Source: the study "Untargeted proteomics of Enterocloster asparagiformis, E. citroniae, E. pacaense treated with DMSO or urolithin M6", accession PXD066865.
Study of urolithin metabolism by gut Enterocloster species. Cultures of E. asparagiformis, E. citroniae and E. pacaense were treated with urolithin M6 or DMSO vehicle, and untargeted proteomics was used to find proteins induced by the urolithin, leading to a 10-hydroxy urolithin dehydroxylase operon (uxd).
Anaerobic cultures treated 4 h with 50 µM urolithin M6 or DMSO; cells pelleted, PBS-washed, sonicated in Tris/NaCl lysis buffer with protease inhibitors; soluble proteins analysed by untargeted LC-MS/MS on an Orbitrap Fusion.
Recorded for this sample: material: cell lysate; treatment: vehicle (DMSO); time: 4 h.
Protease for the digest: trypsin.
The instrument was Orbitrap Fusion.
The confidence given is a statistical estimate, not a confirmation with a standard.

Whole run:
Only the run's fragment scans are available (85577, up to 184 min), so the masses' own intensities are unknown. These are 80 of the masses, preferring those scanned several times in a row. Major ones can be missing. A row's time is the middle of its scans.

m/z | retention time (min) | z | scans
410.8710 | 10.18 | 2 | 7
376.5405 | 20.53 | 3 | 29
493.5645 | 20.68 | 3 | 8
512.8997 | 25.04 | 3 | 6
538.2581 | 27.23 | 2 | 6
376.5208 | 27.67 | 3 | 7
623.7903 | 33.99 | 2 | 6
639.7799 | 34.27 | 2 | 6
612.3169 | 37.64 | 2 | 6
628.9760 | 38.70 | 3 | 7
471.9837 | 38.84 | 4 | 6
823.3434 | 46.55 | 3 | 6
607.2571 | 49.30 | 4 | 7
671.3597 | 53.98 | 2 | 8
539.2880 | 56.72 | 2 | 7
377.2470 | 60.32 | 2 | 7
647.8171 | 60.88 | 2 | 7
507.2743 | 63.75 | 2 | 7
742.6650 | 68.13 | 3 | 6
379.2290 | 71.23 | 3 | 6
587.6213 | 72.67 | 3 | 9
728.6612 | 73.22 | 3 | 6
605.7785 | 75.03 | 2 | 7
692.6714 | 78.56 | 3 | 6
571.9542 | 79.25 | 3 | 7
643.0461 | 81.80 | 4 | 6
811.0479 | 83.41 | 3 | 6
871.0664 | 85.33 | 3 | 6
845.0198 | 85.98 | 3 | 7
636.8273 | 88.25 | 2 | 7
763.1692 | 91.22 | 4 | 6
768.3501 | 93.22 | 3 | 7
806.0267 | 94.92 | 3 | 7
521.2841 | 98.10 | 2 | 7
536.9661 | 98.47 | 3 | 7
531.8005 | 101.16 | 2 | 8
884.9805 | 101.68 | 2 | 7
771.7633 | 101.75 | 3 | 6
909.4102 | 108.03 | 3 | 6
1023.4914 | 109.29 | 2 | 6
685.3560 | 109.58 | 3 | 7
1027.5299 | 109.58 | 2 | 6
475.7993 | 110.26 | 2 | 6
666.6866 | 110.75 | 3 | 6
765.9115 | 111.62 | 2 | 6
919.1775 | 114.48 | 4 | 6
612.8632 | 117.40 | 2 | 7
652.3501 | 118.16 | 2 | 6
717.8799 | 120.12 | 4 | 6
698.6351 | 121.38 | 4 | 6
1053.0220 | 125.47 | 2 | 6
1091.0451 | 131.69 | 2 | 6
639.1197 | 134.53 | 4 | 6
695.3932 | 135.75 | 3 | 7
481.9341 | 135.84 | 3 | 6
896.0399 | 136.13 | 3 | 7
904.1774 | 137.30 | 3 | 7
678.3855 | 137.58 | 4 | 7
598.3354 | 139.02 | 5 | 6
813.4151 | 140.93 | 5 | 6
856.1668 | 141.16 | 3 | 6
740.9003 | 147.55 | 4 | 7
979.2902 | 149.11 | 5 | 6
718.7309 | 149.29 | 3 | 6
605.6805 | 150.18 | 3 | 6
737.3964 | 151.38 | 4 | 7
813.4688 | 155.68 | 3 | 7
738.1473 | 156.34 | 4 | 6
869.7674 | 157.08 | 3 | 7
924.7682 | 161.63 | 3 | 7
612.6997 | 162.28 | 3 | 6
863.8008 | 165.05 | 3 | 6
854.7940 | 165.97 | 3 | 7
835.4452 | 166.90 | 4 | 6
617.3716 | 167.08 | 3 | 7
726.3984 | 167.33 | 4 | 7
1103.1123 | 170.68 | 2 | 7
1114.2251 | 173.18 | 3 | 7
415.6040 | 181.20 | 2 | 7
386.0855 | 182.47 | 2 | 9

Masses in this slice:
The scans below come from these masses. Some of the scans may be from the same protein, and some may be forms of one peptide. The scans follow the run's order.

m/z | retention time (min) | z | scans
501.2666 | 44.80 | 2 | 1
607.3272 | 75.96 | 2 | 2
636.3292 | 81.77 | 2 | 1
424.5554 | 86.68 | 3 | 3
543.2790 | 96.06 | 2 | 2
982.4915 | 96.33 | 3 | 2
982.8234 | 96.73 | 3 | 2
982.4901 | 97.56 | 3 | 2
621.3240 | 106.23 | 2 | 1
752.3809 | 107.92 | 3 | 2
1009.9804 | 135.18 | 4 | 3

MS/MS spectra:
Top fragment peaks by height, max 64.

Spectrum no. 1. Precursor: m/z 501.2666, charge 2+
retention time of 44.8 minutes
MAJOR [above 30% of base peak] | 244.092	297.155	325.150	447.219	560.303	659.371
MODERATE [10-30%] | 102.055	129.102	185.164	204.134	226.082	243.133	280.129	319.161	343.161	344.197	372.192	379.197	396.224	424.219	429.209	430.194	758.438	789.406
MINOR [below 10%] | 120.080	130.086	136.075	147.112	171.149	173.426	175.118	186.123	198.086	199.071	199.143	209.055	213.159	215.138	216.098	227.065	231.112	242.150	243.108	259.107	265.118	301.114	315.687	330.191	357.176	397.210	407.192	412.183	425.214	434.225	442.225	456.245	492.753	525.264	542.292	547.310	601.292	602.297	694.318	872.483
Candidates, best first:
1) ENVVIQDGK | confident
Source protein: D-galactose/methyl-galactoside binding periplasmic protein MglB (ABID13_000051, A0A3E2VFC3, Enterocloster citroniae)
Peak annotations: y1 = 147.112 | y2 = 204.134 | y3 = 319.161 | y4 = 447.219 | y5 = 560.303 | y6 = 659.371 | y6^2+ = 330.191 | y7 = 758.438 | y8 = 872.483 | b2 = 244.092 | b3 = 343.161 | b4 = 442.225 | y1-H2O = 129.102 | y1-NH3 = 130.086 | y2-H2O = 186.123 | y4-H2O = 429.209 | y4-NH3 = 430.194 | y5-H2O = 542.292 | b2-H2O = 226.082 | b2-NH3 = 227.065 | b3-H2O = 325.150 | b4-H2O = 424.219 | a1 = 102.055 | a2 = 216.098 | precursor-NH3^2+ = 492.753 | VV-CO internal = 171.149 | VI-CO internal = 185.164 | VV internal = 199.143 | VI internal = 213.159 | IQ internal = 242.150 | QDG internal = 301.114 | IQD internal = 357.176 | VIQD internal = 456.245

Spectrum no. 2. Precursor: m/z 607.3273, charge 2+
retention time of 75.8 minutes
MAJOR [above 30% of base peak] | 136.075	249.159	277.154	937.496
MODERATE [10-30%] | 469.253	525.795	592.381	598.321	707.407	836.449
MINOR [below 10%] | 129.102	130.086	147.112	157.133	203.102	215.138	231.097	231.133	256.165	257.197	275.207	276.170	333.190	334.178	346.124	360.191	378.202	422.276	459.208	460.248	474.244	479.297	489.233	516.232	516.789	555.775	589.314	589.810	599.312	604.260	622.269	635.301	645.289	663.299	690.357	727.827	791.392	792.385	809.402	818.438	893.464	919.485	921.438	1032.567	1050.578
Candidates, best first:
1) YLTEDLGFKK | confident
Source protein: D-galactose/methyl-galactoside binding periplasmic protein MglB (ABID13_000051, A0A3E2VFC3, Enterocloster citroniae)
Peak annotations: y1 = 147.112 | y2 = 275.207 | y3 = 422.276 | y4 = 479.297 | y5 = 592.381 | y6 = 707.407 | y7 = 836.449 | y8 = 937.496 | y8^2+ = 469.253 | y9 = 1050.578 | y9^2+ = 525.795 | b2 = 277.154 | b3 = 378.202 | b5 = 622.269 | y1-H2O = 129.102 | y1-NH3 = 130.086 | y2-H2O = 257.197 | y7-H2O = 818.438 | y8-H2O = 919.485 | y8-H2O^2+ = 460.248 | y9-H2O = 1032.567 | y9-H2O^2+ = 516.789 | b3-H2O = 360.191 | b4-H2O = 489.233 | b5-H2O = 604.260 | b8-H2O = 921.438 | a2 = 249.159 | precursor-H2O^2+ = 598.321 | TE-CO internal = 203.102 | LT internal = 215.138 | TE internal = 231.097 | FK internal = 276.170 | GFK internal = 333.190 | TED internal = 346.124 | LTED internal = 459.208 | imm(Y) = 136.075

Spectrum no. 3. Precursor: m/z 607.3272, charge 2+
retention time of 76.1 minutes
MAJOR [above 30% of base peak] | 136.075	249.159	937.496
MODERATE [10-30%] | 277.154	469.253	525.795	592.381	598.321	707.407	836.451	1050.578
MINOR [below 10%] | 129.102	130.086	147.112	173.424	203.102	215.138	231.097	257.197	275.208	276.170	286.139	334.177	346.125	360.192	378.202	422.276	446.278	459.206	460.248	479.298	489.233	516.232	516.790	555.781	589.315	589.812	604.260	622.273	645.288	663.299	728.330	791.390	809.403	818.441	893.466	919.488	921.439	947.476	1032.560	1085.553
The same precursor as scan 2 and at about the same time. Shared peaks include that scan's y4, y5, y6, y7, y8, y8^2+, y9 and y9^2+.
Candidates, best first:
1) YLTEDLGFKK | confident
Source protein: D-galactose/methyl-galactoside binding periplasmic protein MglB (ABID13_000051, A0A3E2VFC3, Enterocloster citroniae)
Peak annotations: y1 = 147.112 | y2 = 275.208 | y3 = 422.276 | y4 = 479.298 | y5 = 592.381 | y6 = 707.407 | y7 = 836.451 | y8 = 937.496 | y8^2+ = 469.253 | y9 = 1050.578 | y9^2+ = 525.795 | b2 = 277.154 | b3 = 378.202 | b5 = 622.273 | y1-H2O = 129.102 | y1-NH3 = 130.086 | y2-H2O = 257.197 | y7-H2O = 818.441 | y8-H2O = 919.488 | y8-H2O^2+ = 460.248 | y9-H2O^2+ = 516.790 | b3-H2O = 360.192 | b4-H2O = 489.233 | b5-H2O = 604.260 | b8-H2O = 921.439 | a2 = 249.159 | precursor-H2O^2+ = 598.321 | TE-CO internal = 203.102 | LT internal = 215.138 | TE internal = 231.097 | FK internal = 276.170 | DLG internal = 286.139 | TED internal = 346.125 | LGFK internal = 446.278 | LTED internal = 459.206 | imm(Y) = 136.075

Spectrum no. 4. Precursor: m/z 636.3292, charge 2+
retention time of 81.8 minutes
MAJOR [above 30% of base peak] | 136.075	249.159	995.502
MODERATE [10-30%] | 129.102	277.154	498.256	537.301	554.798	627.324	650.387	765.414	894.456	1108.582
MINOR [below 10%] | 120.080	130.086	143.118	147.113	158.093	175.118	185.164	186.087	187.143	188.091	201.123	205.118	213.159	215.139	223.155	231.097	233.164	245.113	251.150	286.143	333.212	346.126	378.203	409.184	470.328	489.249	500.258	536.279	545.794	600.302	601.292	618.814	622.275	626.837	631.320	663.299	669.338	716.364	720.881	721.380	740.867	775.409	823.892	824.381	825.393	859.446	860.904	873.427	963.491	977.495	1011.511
Relative to scan 2, this peptide measures about 58.00 Da heavier. Shared peaks include that scan's b2, b3, b5 and y1. Moved by the same mass: that scan's y2 to 333.212, y4 to 537.301, y5 to 650.387, y6 to 765.414, y7 to 894.456.
Candidates, best first:
1) YLTEDLGFK[Carboxymethyl]K | likely
Source protein: D-galactose/methyl-galactoside binding periplasmic protein MglB (ABID13_000051, A0A3E2VFC3, Enterocloster citroniae), if the peptide is right
Peak annotations: y1 = 147.113 | y2 = 333.212 | y4 = 537.301 | y5 = 650.387 | y6 = 765.414 | y7 = 894.456 | y8 = 995.502 | y8^2+ = 498.256 | y9 = 1108.582 | y9^2+ = 554.798 | b2 = 277.154 | b3 = 378.203 | b5 = 622.275 | y1-H2O = 129.102 | y1-NH3 = 130.086 | y8-H2O = 977.495 | y8-H2O^2+ = 489.249 | y9-H2O^2+ = 545.794 | a2 = 249.159 | precursor-H2O^2+ = 627.324 | LT-CO internal = 187.143 | LT internal = 215.139 | TE internal = 231.097 | TED internal = 346.126 | imm(F) = 120.080 | imm(Y) = 136.075

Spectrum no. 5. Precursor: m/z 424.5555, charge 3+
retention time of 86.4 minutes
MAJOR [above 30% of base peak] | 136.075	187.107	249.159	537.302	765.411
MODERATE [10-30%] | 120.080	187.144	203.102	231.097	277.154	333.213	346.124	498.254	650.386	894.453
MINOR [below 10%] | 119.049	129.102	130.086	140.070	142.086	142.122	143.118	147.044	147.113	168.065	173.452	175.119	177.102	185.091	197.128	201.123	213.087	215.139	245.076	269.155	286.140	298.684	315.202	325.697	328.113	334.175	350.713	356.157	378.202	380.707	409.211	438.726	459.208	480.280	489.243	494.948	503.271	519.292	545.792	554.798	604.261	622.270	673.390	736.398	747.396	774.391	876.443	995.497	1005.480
Against scan 2, this peptide measures about 58.00 Da heavier. Recurring here: that scan's b2, b3, b5 and y1. Shifted by that mass: scan 2's y2 to 333.213, y3 to 480.280, y4 to 537.302, y5 to 650.386, y6 to 765.411.
Candidates, best first:
1) YLTEDLGFK[Carboxymethyl]K | likely
Source protein: D-galactose/methyl-galactoside binding periplasmic protein MglB (ABID13_000051, A0A3E2VFC3, Enterocloster citroniae), if the peptide is right
Peak annotations: y1 = 147.113 | y2 = 333.213 | y3 = 480.280 | y4 = 537.302 | y4^2+ = 269.155 | y5 = 650.386 | y5^2+ = 325.697 | y6 = 765.411 | y7 = 894.453 | y8 = 995.497 | y8^2+ = 498.254 | y9^2+ = 554.798 | b2 = 277.154 | b3 = 378.202 | b5 = 622.270 | y1-H2O = 129.102 | y1-NH3 = 130.086 | y2-H2O = 315.202 | y4-H2O = 519.292 | y6-H2O = 747.396 | y7-H2O = 876.443 | y7-H2O^2+ = 438.726 | y9-H2O^2+ = 545.792 | b5-H2O = 604.261 | a2 = 249.159 | LT-CO internal = 187.144 | LT-H2O internal = 197.128 | TE-CO internal = 203.102 | TE-H2O internal = 213.087 | LT internal = 215.139 | TE internal = 231.097 | ED internal = 245.076 | DLG internal = 286.140 | TED-H2O internal = 328.113 | FK[Carboxymethyl] internal = 334.175 | TED internal = 346.124 | LTED internal = 459.208 | imm(F) = 120.080 | imm(Y) = 136.075

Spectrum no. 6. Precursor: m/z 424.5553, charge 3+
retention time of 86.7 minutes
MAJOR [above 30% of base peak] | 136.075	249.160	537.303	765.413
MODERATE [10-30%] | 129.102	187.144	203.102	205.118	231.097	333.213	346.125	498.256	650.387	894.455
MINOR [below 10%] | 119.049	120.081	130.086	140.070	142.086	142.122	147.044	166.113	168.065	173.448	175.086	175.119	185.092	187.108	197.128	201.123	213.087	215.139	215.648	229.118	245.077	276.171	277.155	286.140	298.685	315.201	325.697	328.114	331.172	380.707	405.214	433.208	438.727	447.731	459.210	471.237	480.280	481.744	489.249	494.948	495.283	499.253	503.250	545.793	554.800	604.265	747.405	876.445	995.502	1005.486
Compared with scan 2, the neutral mass is about 58.00 Da heavier. Recurring here: that scan's b2. Shifted by that mass: that scan's y2 to 333.213, y3 to 480.280, y4 to 537.303, y5 to 650.387, y6 to 765.413.
Candidates, best first:
1) YLTEDLGFK[Carboxymethyl]K | likely
2) YLTEDLGFKK[Carboxymethyl] | unlikely
Source protein: D-galactose/methyl-galactoside binding periplasmic protein MglB (ABID13_000051, A0A3E2VFC3, Enterocloster citroniae), if the peptide is right
Peak annotations (first sequence): y2 = 333.213 | y3 = 480.280 | y4 = 537.303 | y5 = 650.387 | y5^2+ = 325.697 | y6 = 765.413 | y7 = 894.455 | y7^2+ = 447.731 | y8 = 995.502 | y8^2+ = 498.256 | y9^2+ = 554.800 | b2 = 277.155 | y1-H2O = 129.102 | y1-NH3 = 130.086 | y2-H2O = 315.201 | y6-H2O = 747.405 | y7-H2O = 876.445 | y7-H2O^2+ = 438.727 | y8-H2O^2+ = 489.249 | y9-H2O^2+ = 545.793 | b5-H2O = 604.265 | a2 = 249.160 | LT-CO internal = 187.144 | LT-H2O internal = 197.128 | DL-CO internal = 201.123 | TE-CO internal = 203.102 | TE-H2O internal = 213.087 | LT internal = 215.139 | DL internal = 229.118 | TE internal = 231.097 | ED internal = 245.077 | DLG internal = 286.140 | TED-H2O internal = 328.114 | TED internal = 346.125 | DLGF internal = 433.208 | LTED internal = 459.210 | imm(F) = 120.081 | imm(Y) = 136.075

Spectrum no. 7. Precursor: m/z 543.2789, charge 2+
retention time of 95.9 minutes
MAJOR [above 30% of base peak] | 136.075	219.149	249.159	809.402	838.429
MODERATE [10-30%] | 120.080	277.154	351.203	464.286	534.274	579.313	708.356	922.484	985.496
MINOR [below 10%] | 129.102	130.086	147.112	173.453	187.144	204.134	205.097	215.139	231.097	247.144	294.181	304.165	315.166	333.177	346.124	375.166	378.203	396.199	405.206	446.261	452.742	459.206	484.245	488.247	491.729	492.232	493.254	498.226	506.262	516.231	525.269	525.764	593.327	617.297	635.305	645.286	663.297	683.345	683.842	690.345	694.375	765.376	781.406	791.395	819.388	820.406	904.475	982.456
Compared with scan 3, this peptide measures about 128.10 Da lighter. Shared peaks include scan 3's b2, b3 and y1. Shifted by that mass: scan 3's y3 to 294.181 (y2 here), y4 to 351.203 (y3 here), y5 to 464.286 (y4 here), y6 to 579.313 (y5 here), y7 to 708.356 (y6 here).
Candidates, best first:
1) YLTEDLGFK | confident
Source protein: D-galactose/methyl-galactoside binding periplasmic protein MglB (ABID13_000051, A0A3E2VFC3, Enterocloster citroniae)
Peak annotations: y1 = 147.112 | y2 = 294.181 | y3 = 351.203 | y4 = 464.286 | y5 = 579.313 | y6 = 708.356 | y7 = 809.402 | y7^2+ = 405.206 | y8 = 922.484 | b2 = 277.154 | b3 = 378.203 | y1-H2O = 129.102 | y1-NH3 = 130.086 | y6-H2O = 690.345 | y7-H2O = 791.395 | y7-H2O^2+ = 396.199 | y8-H2O = 904.475 | y8-H2O^2+ = 452.742 | a2 = 249.159 | precursor-H2O^2+ = 534.274 | LT-CO internal = 187.144 | GF internal = 205.097 | LT internal = 215.139 | TE internal = 231.097 | TED internal = 346.124 | LTED internal = 459.206 | imm(F) = 120.080 | imm(Y) = 136.075

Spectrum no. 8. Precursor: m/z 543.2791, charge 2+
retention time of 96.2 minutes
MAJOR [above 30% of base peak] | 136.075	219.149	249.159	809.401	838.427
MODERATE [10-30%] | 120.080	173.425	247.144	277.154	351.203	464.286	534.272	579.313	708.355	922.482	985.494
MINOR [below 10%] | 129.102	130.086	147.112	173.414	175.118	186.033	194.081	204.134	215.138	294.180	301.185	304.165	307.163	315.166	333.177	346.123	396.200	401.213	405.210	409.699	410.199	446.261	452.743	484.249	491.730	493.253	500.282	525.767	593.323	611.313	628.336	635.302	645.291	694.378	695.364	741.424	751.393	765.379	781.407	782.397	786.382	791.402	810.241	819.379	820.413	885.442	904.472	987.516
Same precursor as scan 7 and at about the same time. Shared peaks include scan 7's y1, y2, y3, y4, y5, y6, y7 and y8.
Candidates, best first:
1) YLTEDLGFK | confident
Source protein: D-galactose/methyl-galactoside binding periplasmic protein MglB (ABID13_000051, A0A3E2VFC3, Enterocloster citroniae)
Peak annotations: y1 = 147.112 | y2 = 294.180 | y3 = 351.203 | y4 = 464.286 | y5 = 579.313 | y6 = 708.355 | y7 = 809.401 | y8 = 922.482 | b2 = 277.154 | y1-H2O = 129.102 | y1-NH3 = 130.086 | y7-H2O^2+ = 396.200 | y8-H2O = 904.472 | y8-H2O^2+ = 452.743 | a2 = 249.159 | precursor-H2O^2+ = 534.272 | LT internal = 215.138 | TED internal = 346.123 | imm(F) = 120.080 | imm(Y) = 136.075

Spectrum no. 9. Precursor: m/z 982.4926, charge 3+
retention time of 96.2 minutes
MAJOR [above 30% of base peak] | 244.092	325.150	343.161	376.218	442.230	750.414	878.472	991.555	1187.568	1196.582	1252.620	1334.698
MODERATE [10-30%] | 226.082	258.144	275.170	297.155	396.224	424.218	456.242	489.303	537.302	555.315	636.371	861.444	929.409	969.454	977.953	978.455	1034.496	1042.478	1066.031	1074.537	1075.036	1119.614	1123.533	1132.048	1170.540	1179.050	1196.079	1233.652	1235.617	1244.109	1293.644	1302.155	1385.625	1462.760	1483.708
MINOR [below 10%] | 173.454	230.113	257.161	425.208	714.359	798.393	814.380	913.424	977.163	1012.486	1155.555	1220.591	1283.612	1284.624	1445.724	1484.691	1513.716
Relative to scan 1, the neutral mass is about 1943.94 Da heavier. The peaks in common include scan 1's b2, b3 and b4. Shifted by that mass, divided by the ion's charge: that scan's y6^2+ to 1302.155 (y23^2+ here).
Candidates, best first:
1) ENVVIQDGKGDQAEQTNQIQNFITQK | confident
Source protein: D-galactose/methyl-galactoside binding periplasmic protein MglB (ABID13_000051, A0A3E2VFC3, Enterocloster citroniae)
Peak annotations: y2 = 275.170 | y3 = 376.218 | y4 = 489.303 | y5 = 636.371 | y6 = 750.414 | y7 = 878.472 | y8 = 991.555 | y9 = 1119.614 | y10 = 1233.652 | y11 = 1334.698 | y12 = 1462.760 | y19^2+ = 1074.537 | y20^2+ = 1132.048 | y21^2+ = 1196.079 | y22^2+ = 1252.620 | y23^2+ = 1302.155 | b2 = 244.092 | b3 = 343.161 | b4 = 442.230 | b5 = 555.315 | b7 = 798.393 | b11 = 1155.555 | b12 = 1283.612 | b14 = 1483.708 | b18^2+ = 977.953 | b19^2+ = 1034.496 | y2-H2O = 257.161 | y2-NH3 = 258.144 | y7-NH3 = 861.444 | y12-NH3 = 1445.724 | y19-NH3^2+ = 1066.031 | y20-NH3^2+ = 1123.533 | y21-NH3^2+ = 1187.568 | y22-NH3^2+ = 1244.109 | y23-NH3^2+ = 1293.644 | b2-H2O = 226.082 | b3-H2O = 325.150 | b4-H2O = 424.218 | b5-H2O = 537.302 | QT internal = 230.113 | VIQD internal = 456.242 | b18^2+ iso1 = 978.455 | y19^2+ iso1 = 1075.036 | y21^2+ iso1 = 1196.582 | b12 iso1 = 1284.624

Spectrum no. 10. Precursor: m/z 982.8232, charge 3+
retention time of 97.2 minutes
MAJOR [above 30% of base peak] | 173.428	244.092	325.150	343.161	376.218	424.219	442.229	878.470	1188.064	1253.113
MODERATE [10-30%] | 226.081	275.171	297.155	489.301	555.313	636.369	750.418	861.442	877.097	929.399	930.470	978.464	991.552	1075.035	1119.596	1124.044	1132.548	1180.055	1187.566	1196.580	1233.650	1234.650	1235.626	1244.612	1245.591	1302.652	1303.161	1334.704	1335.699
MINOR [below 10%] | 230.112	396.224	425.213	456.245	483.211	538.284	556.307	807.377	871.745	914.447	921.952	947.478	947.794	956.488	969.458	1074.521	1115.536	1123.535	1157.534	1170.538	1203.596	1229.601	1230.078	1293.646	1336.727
Compared with scan 9, the neutral mass is about 0.99 Da heavier. The peaks in common include scan 9's y2, y3, y4, y5, y6, y7, y8 and y9. Moved by the same mass, divided by the ion's charge: scan 9's b18^2+ to 978.464, y10 to 1234.650, y11 to 1335.699, y19^2+ to 1075.035, y20^2+ to 1132.548.
Candidates, best first:
1) ENVVIQDGKGDQAEQTN[Deamidated]QIQNFITQK | likely
2) ENVVIQDGKGDQAEQTNQ[Deamidated]IQNFITQK | unlikely
Source protein: D-galactose/methyl-galactoside binding periplasmic protein MglB (ABID13_000051, A0A3E2VFC3, Enterocloster citroniae)
Peak annotations (first sequence): y2 = 275.171 | y3 = 376.218 | y4 = 489.301 | y5 = 636.369 | y6 = 750.418 | y7 = 878.470 | y8 = 991.552 | y9 = 1119.596 | y10 = 1234.650 | y11 = 1335.699 | y19^2+ = 1075.035 | y20^2+ = 1132.548 | y21^2+ = 1196.580 | y22^2+ = 1253.113 | y23^2+ = 1302.652 | b2 = 244.092 | b3 = 343.161 | b4 = 442.229 | b5 = 555.313 | b18^2+ = 978.464 | b22^2+ = 1229.601 | y7-NH3 = 861.442 | y20-H2O^2+ = 1123.535 | y20-NH3^2+ = 1124.044 | y21-H2O^2+ = 1187.566 | y21-NH3^2+ = 1188.064 | y22-NH3^2+ = 1244.612 | y23-H2O^2+ = 1293.646 | b2-H2O = 226.081 | b3-H2O = 325.150 | b4-H2O = 424.219 | b5-NH3 = 538.284 | b18-H2O^2+ = 969.458 | QT internal = 230.112 | VIQD internal = 456.245 | y23^2+ iso1 = 1303.161

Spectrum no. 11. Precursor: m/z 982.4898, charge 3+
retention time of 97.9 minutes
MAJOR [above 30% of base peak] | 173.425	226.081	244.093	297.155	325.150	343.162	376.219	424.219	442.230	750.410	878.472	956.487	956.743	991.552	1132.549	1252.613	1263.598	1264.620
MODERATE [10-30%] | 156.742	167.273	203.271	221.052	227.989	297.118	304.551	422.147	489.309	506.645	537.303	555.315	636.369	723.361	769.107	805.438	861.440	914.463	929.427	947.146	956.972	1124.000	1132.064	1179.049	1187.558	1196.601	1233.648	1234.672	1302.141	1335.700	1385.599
Same precursor as scan 9, but 2 min later. Shared peaks include scan 9's y5, y6, y7, y8, y10, y20^2+, y22^2+ and y23^2+.
Candidates, best first:
1) ENVVIQDGKGDQAEQTNQIQNFITQK | probable
Source protein: D-galactose/methyl-galactoside binding periplasmic protein MglB (ABID13_000051, A0A3E2VFC3, Enterocloster citroniae)
Peak annotations: y3 = 376.219 | y4 = 489.309 | y5 = 636.369 | y6 = 750.410 | y7 = 878.472 | y8 = 991.552 | y10 = 1233.648 | y20^2+ = 1132.064 | y22^2+ = 1252.613 | y23^2+ = 1302.141 | b2 = 244.093 | b3 = 343.162 | b4 = 442.230 | b5 = 555.315 | y7-NH3 = 861.440 | y12-NH3^2+ = 723.361 | y21-NH3^2+ = 1187.558 | b2-H2O = 226.081 | b3-H2O = 325.150 | b4-H2O = 424.219 | b5-H2O = 537.303

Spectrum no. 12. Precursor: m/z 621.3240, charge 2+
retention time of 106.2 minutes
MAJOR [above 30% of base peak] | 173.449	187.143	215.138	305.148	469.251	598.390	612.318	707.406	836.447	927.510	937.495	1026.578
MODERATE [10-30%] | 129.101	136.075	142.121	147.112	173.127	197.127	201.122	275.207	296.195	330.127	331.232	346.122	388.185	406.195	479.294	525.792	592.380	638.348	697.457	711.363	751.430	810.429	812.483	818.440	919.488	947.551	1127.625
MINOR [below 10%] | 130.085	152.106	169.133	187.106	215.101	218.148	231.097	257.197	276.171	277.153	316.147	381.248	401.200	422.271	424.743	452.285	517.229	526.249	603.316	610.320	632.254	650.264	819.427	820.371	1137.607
Compared with scan 2, the neutral mass is about 27.99 Da heavier. Recurring here: that scan's y3, y4, y5, y6, y7, y8, y8^2+ and y9^2+. Moved by the same mass: scan 2's b2 to 305.148, b3 to 406.195, b5 to 650.264.
Candidates, best first:
1) [Formyl]-YLTEDLGFKK | probable
Source protein: D-galactose/methyl-galactoside binding periplasmic protein MglB (ABID13_000051, A0A3E2VFC3, Enterocloster citroniae)
Peak annotations: y1 = 147.112 | y2 = 275.207 | y3 = 422.271 | y4 = 479.294 | y5 = 592.380 | y6 = 707.406 | y7 = 836.447 | y8 = 937.495 | y8^2+ = 469.251 | y9^2+ = 525.792 | b2 = 305.148 | b3 = 406.195 | b5 = 650.264 | b7 = 820.371 | y1-H2O = 129.101 | y1-NH3 = 130.085 | y2-H2O = 257.197 | y7-H2O = 818.440 | y7-NH3 = 819.427 | y8-H2O = 919.488 | b3-H2O = 388.185 | b4-H2O = 517.229 | b5-H2O = 632.254 | a2 = 277.153 | precursor-H2O^2+ = 612.318 | TED internal = 346.122 | imm(Y) = 136.075

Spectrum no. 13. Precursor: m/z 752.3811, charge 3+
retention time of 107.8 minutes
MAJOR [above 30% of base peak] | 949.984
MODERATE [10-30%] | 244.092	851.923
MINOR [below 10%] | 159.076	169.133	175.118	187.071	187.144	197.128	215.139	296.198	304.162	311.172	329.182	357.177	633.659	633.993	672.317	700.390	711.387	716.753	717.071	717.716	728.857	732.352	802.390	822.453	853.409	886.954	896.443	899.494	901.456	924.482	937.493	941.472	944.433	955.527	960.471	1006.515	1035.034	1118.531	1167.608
Candidates, best first:
1) DAGIPVVFINREPDVAEEER | confident
Source protein: D-galactose/methyl-galactoside binding periplasmic protein MglB (ABID13_000051, A0A3E2VFC3, Enterocloster citroniae)
Peak annotations: y1 = 175.118 | y2 = 304.162 | y6 = 732.352 | y8 = 944.433 | y11^2+ = 672.317 | y12^2+ = 728.857 | y13^2+ = 802.390 | y14^2+ = 851.923 | y15^2+ = 901.456 | y16^2+ = 949.984 | y18^2+ = 1035.034 | b2 = 187.071 | b3 = 244.092 | b4 = 357.177 | y16-NH3^2+ = 941.472 | a2 = 159.076 | a4 = 329.182 | PV-CO internal = 169.133 | PV internal = 197.128 | PVV internal = 296.198

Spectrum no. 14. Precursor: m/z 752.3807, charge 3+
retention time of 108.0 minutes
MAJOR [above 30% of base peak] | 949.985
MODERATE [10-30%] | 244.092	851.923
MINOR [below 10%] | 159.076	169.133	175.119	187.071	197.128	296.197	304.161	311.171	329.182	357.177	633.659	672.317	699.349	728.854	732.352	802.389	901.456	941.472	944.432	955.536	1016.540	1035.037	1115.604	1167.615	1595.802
The same precursor as scan 13 and at about the same time. Shared peaks include scan 13's y8, y11^2+, y12^2+, y13^2+, y14^2+, y15^2+, y16^2+ and y18^2+.
Candidates, best first:
1) DAGIPVVFINREPDVAEEER | confident
Source protein: D-galactose/methyl-galactoside binding periplasmic protein MglB (ABID13_000051, A0A3E2VFC3, Enterocloster citroniae)
Peak annotations: y1 = 175.119 | y2 = 304.161 | y6 = 732.352 | y8 = 944.432 | y11^2+ = 672.317 | y12^2+ = 728.854 | y13^2+ = 802.389 | y14^2+ = 851.923 | y15^2+ = 901.456 | y16^2+ = 949.985 | y18^2+ = 1035.037 | b2 = 187.071 | b3 = 244.092 | b4 = 357.177 | y16-NH3^2+ = 941.472 | a2 = 159.076 | a4 = 329.182 | PV-CO internal = 169.133 | PV internal = 197.128 | PVV internal = 296.197

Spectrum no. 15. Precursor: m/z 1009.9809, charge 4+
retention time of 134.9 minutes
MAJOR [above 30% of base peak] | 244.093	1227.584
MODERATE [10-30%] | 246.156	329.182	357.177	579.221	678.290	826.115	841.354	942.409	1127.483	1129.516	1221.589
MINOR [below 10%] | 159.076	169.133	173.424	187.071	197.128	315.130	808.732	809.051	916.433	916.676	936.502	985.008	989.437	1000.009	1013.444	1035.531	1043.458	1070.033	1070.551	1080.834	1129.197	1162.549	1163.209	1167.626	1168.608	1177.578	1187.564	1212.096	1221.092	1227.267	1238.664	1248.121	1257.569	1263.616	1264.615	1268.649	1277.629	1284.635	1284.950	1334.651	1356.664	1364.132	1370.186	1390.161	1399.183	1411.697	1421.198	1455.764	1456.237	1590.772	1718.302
Against scan 13, the neutral mass is about 1781.77 Da heavier. The peaks in common include that scan's b2, b3 and b4.
Candidates, best first:
1) DAGIPVVFINREPDVAEEERWASESINATYVGC[+58.0055]DAR | probable
Source protein: D-galactose/methyl-galactoside binding periplasmic protein MglB (ABID13_000051, A0A3E2VFC3, Enterocloster citroniae)
Peak annotations: y2 = 246.156 | y5 = 579.221 | y6 = 678.290 | y7 = 841.354 | y8 = 942.409 | y9 = 1013.444 | y10 = 1127.483 | y18^2+ = 1043.458 | y22^2+ = 1257.569 | y29^3+ = 1129.197 | y32^3+ = 1227.584 | b2 = 187.071 | b3 = 244.093 | b4 = 357.177 | b21^2+ = 1212.096 | b25^2+ = 1399.183 | b25-H2O^2+ = 1390.161 | a2 = 159.076 | a4 = 329.182 | PV-CO internal = 169.133 | PV internal = 197.128

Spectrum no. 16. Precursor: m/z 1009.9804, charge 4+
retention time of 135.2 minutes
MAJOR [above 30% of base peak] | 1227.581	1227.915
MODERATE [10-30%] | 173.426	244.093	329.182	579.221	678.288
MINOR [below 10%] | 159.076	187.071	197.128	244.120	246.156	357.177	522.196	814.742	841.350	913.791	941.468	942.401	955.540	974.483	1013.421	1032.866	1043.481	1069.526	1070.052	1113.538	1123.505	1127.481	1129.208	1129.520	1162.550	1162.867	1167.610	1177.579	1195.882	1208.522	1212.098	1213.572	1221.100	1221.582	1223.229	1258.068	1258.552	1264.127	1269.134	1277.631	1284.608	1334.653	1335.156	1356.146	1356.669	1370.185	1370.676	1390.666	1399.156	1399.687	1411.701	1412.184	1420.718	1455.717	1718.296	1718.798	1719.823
The same precursor as scan 15 and at about the same time. Shared peaks include that scan's y5, y6, y7, y8, y9, y10, y18^2+ and y32^3+.
Candidates, best first:
1) DAGIPVVFINREPDVAEEERWASESINATYVGC[+58.0055]DAR | probable
Source protein: D-galactose/methyl-galactoside binding periplasmic protein MglB (ABID13_000051, A0A3E2VFC3, Enterocloster citroniae)
Peak annotations: y2 = 246.156 | y4 = 522.196 | y5 = 579.221 | y6 = 678.288 | y7 = 841.350 | y8 = 942.401 | y9 = 1013.421 | y10 = 1127.481 | y18^2+ = 1043.481 | y32^3+ = 1227.581 | b2 = 187.071 | b3 = 244.093 | b4 = 357.177 | b21^2+ = 1212.098 | b25^2+ = 1399.156 | b26^2+ = 1455.717 | b25-NH3^2+ = 1390.666 | a2 = 159.076 | a4 = 329.182 | y32^3+ iso1 = 1227.915

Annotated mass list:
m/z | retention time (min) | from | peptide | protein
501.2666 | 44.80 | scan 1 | ENVVIQDGK | D-galactose/methyl-galactoside binding periplasmic protein MglB (A0A3E2VFC3)
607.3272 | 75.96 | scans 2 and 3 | YLTEDLGFKK | D-galactose/methyl-galactoside binding periplasmic protein MglB (A0A3E2VFC3)
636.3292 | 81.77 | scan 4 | YLTEDLGFK[Carboxymethyl]K (uncertain) | D-galactose/methyl-galactoside binding periplasmic protein MglB (A0A3E2VFC3), if the peptide is right
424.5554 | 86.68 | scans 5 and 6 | YLTEDLGFK[Carboxymethyl]K (uncertain) | D-galactose/methyl-galactoside binding periplasmic protein MglB (A0A3E2VFC3), if the peptide is right
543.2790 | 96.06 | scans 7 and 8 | YLTEDLGFK | D-galactose/methyl-galactoside binding periplasmic protein MglB (A0A3E2VFC3)
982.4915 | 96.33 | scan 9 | ENVVIQDGKGDQAEQTNQIQNFITQK | D-galactose/methyl-galactoside binding periplasmic protein MglB (A0A3E2VFC3)
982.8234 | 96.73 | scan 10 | ENVVIQDGKGDQAEQTN[Deamidated]QIQNFITQK (site uncertain) | D-galactose/methyl-galactoside binding periplasmic protein MglB (A0A3E2VFC3)
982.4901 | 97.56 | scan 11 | ENVVIQDGKGDQAEQTNQIQNFITQK | D-galactose/methyl-galactoside binding periplasmic protein MglB (A0A3E2VFC3)
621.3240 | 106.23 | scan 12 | [Formyl]-YLTEDLGFKK | D-galactose/methyl-galactoside binding periplasmic protein MglB (A0A3E2VFC3)
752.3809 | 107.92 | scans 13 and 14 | DAGIPVVFINREPDVAEEER | D-galactose/methyl-galactoside binding periplasmic protein MglB (A0A3E2VFC3)
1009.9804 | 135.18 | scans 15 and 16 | DAGIPVVFINREPDVAEEERWASESINATYVGC[+58.0055]DAR | D-galactose/methyl-galactoside binding periplasmic protein MglB (A0A3E2VFC3)

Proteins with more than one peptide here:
- Scans 1, 2, 3, 7, 8, 9, 10, 11, 12, 13, 14, 15 and 16: 6 peptides of D-galactose/methyl-galactoside binding periplasmic protein MglB (ABID13_000051, A0A3E2VFC3, Enterocloster citroniae). These scans cover residues 94-129 and 152-187 of its 375 residues. Scans 4, 5 and 6 may belong here too.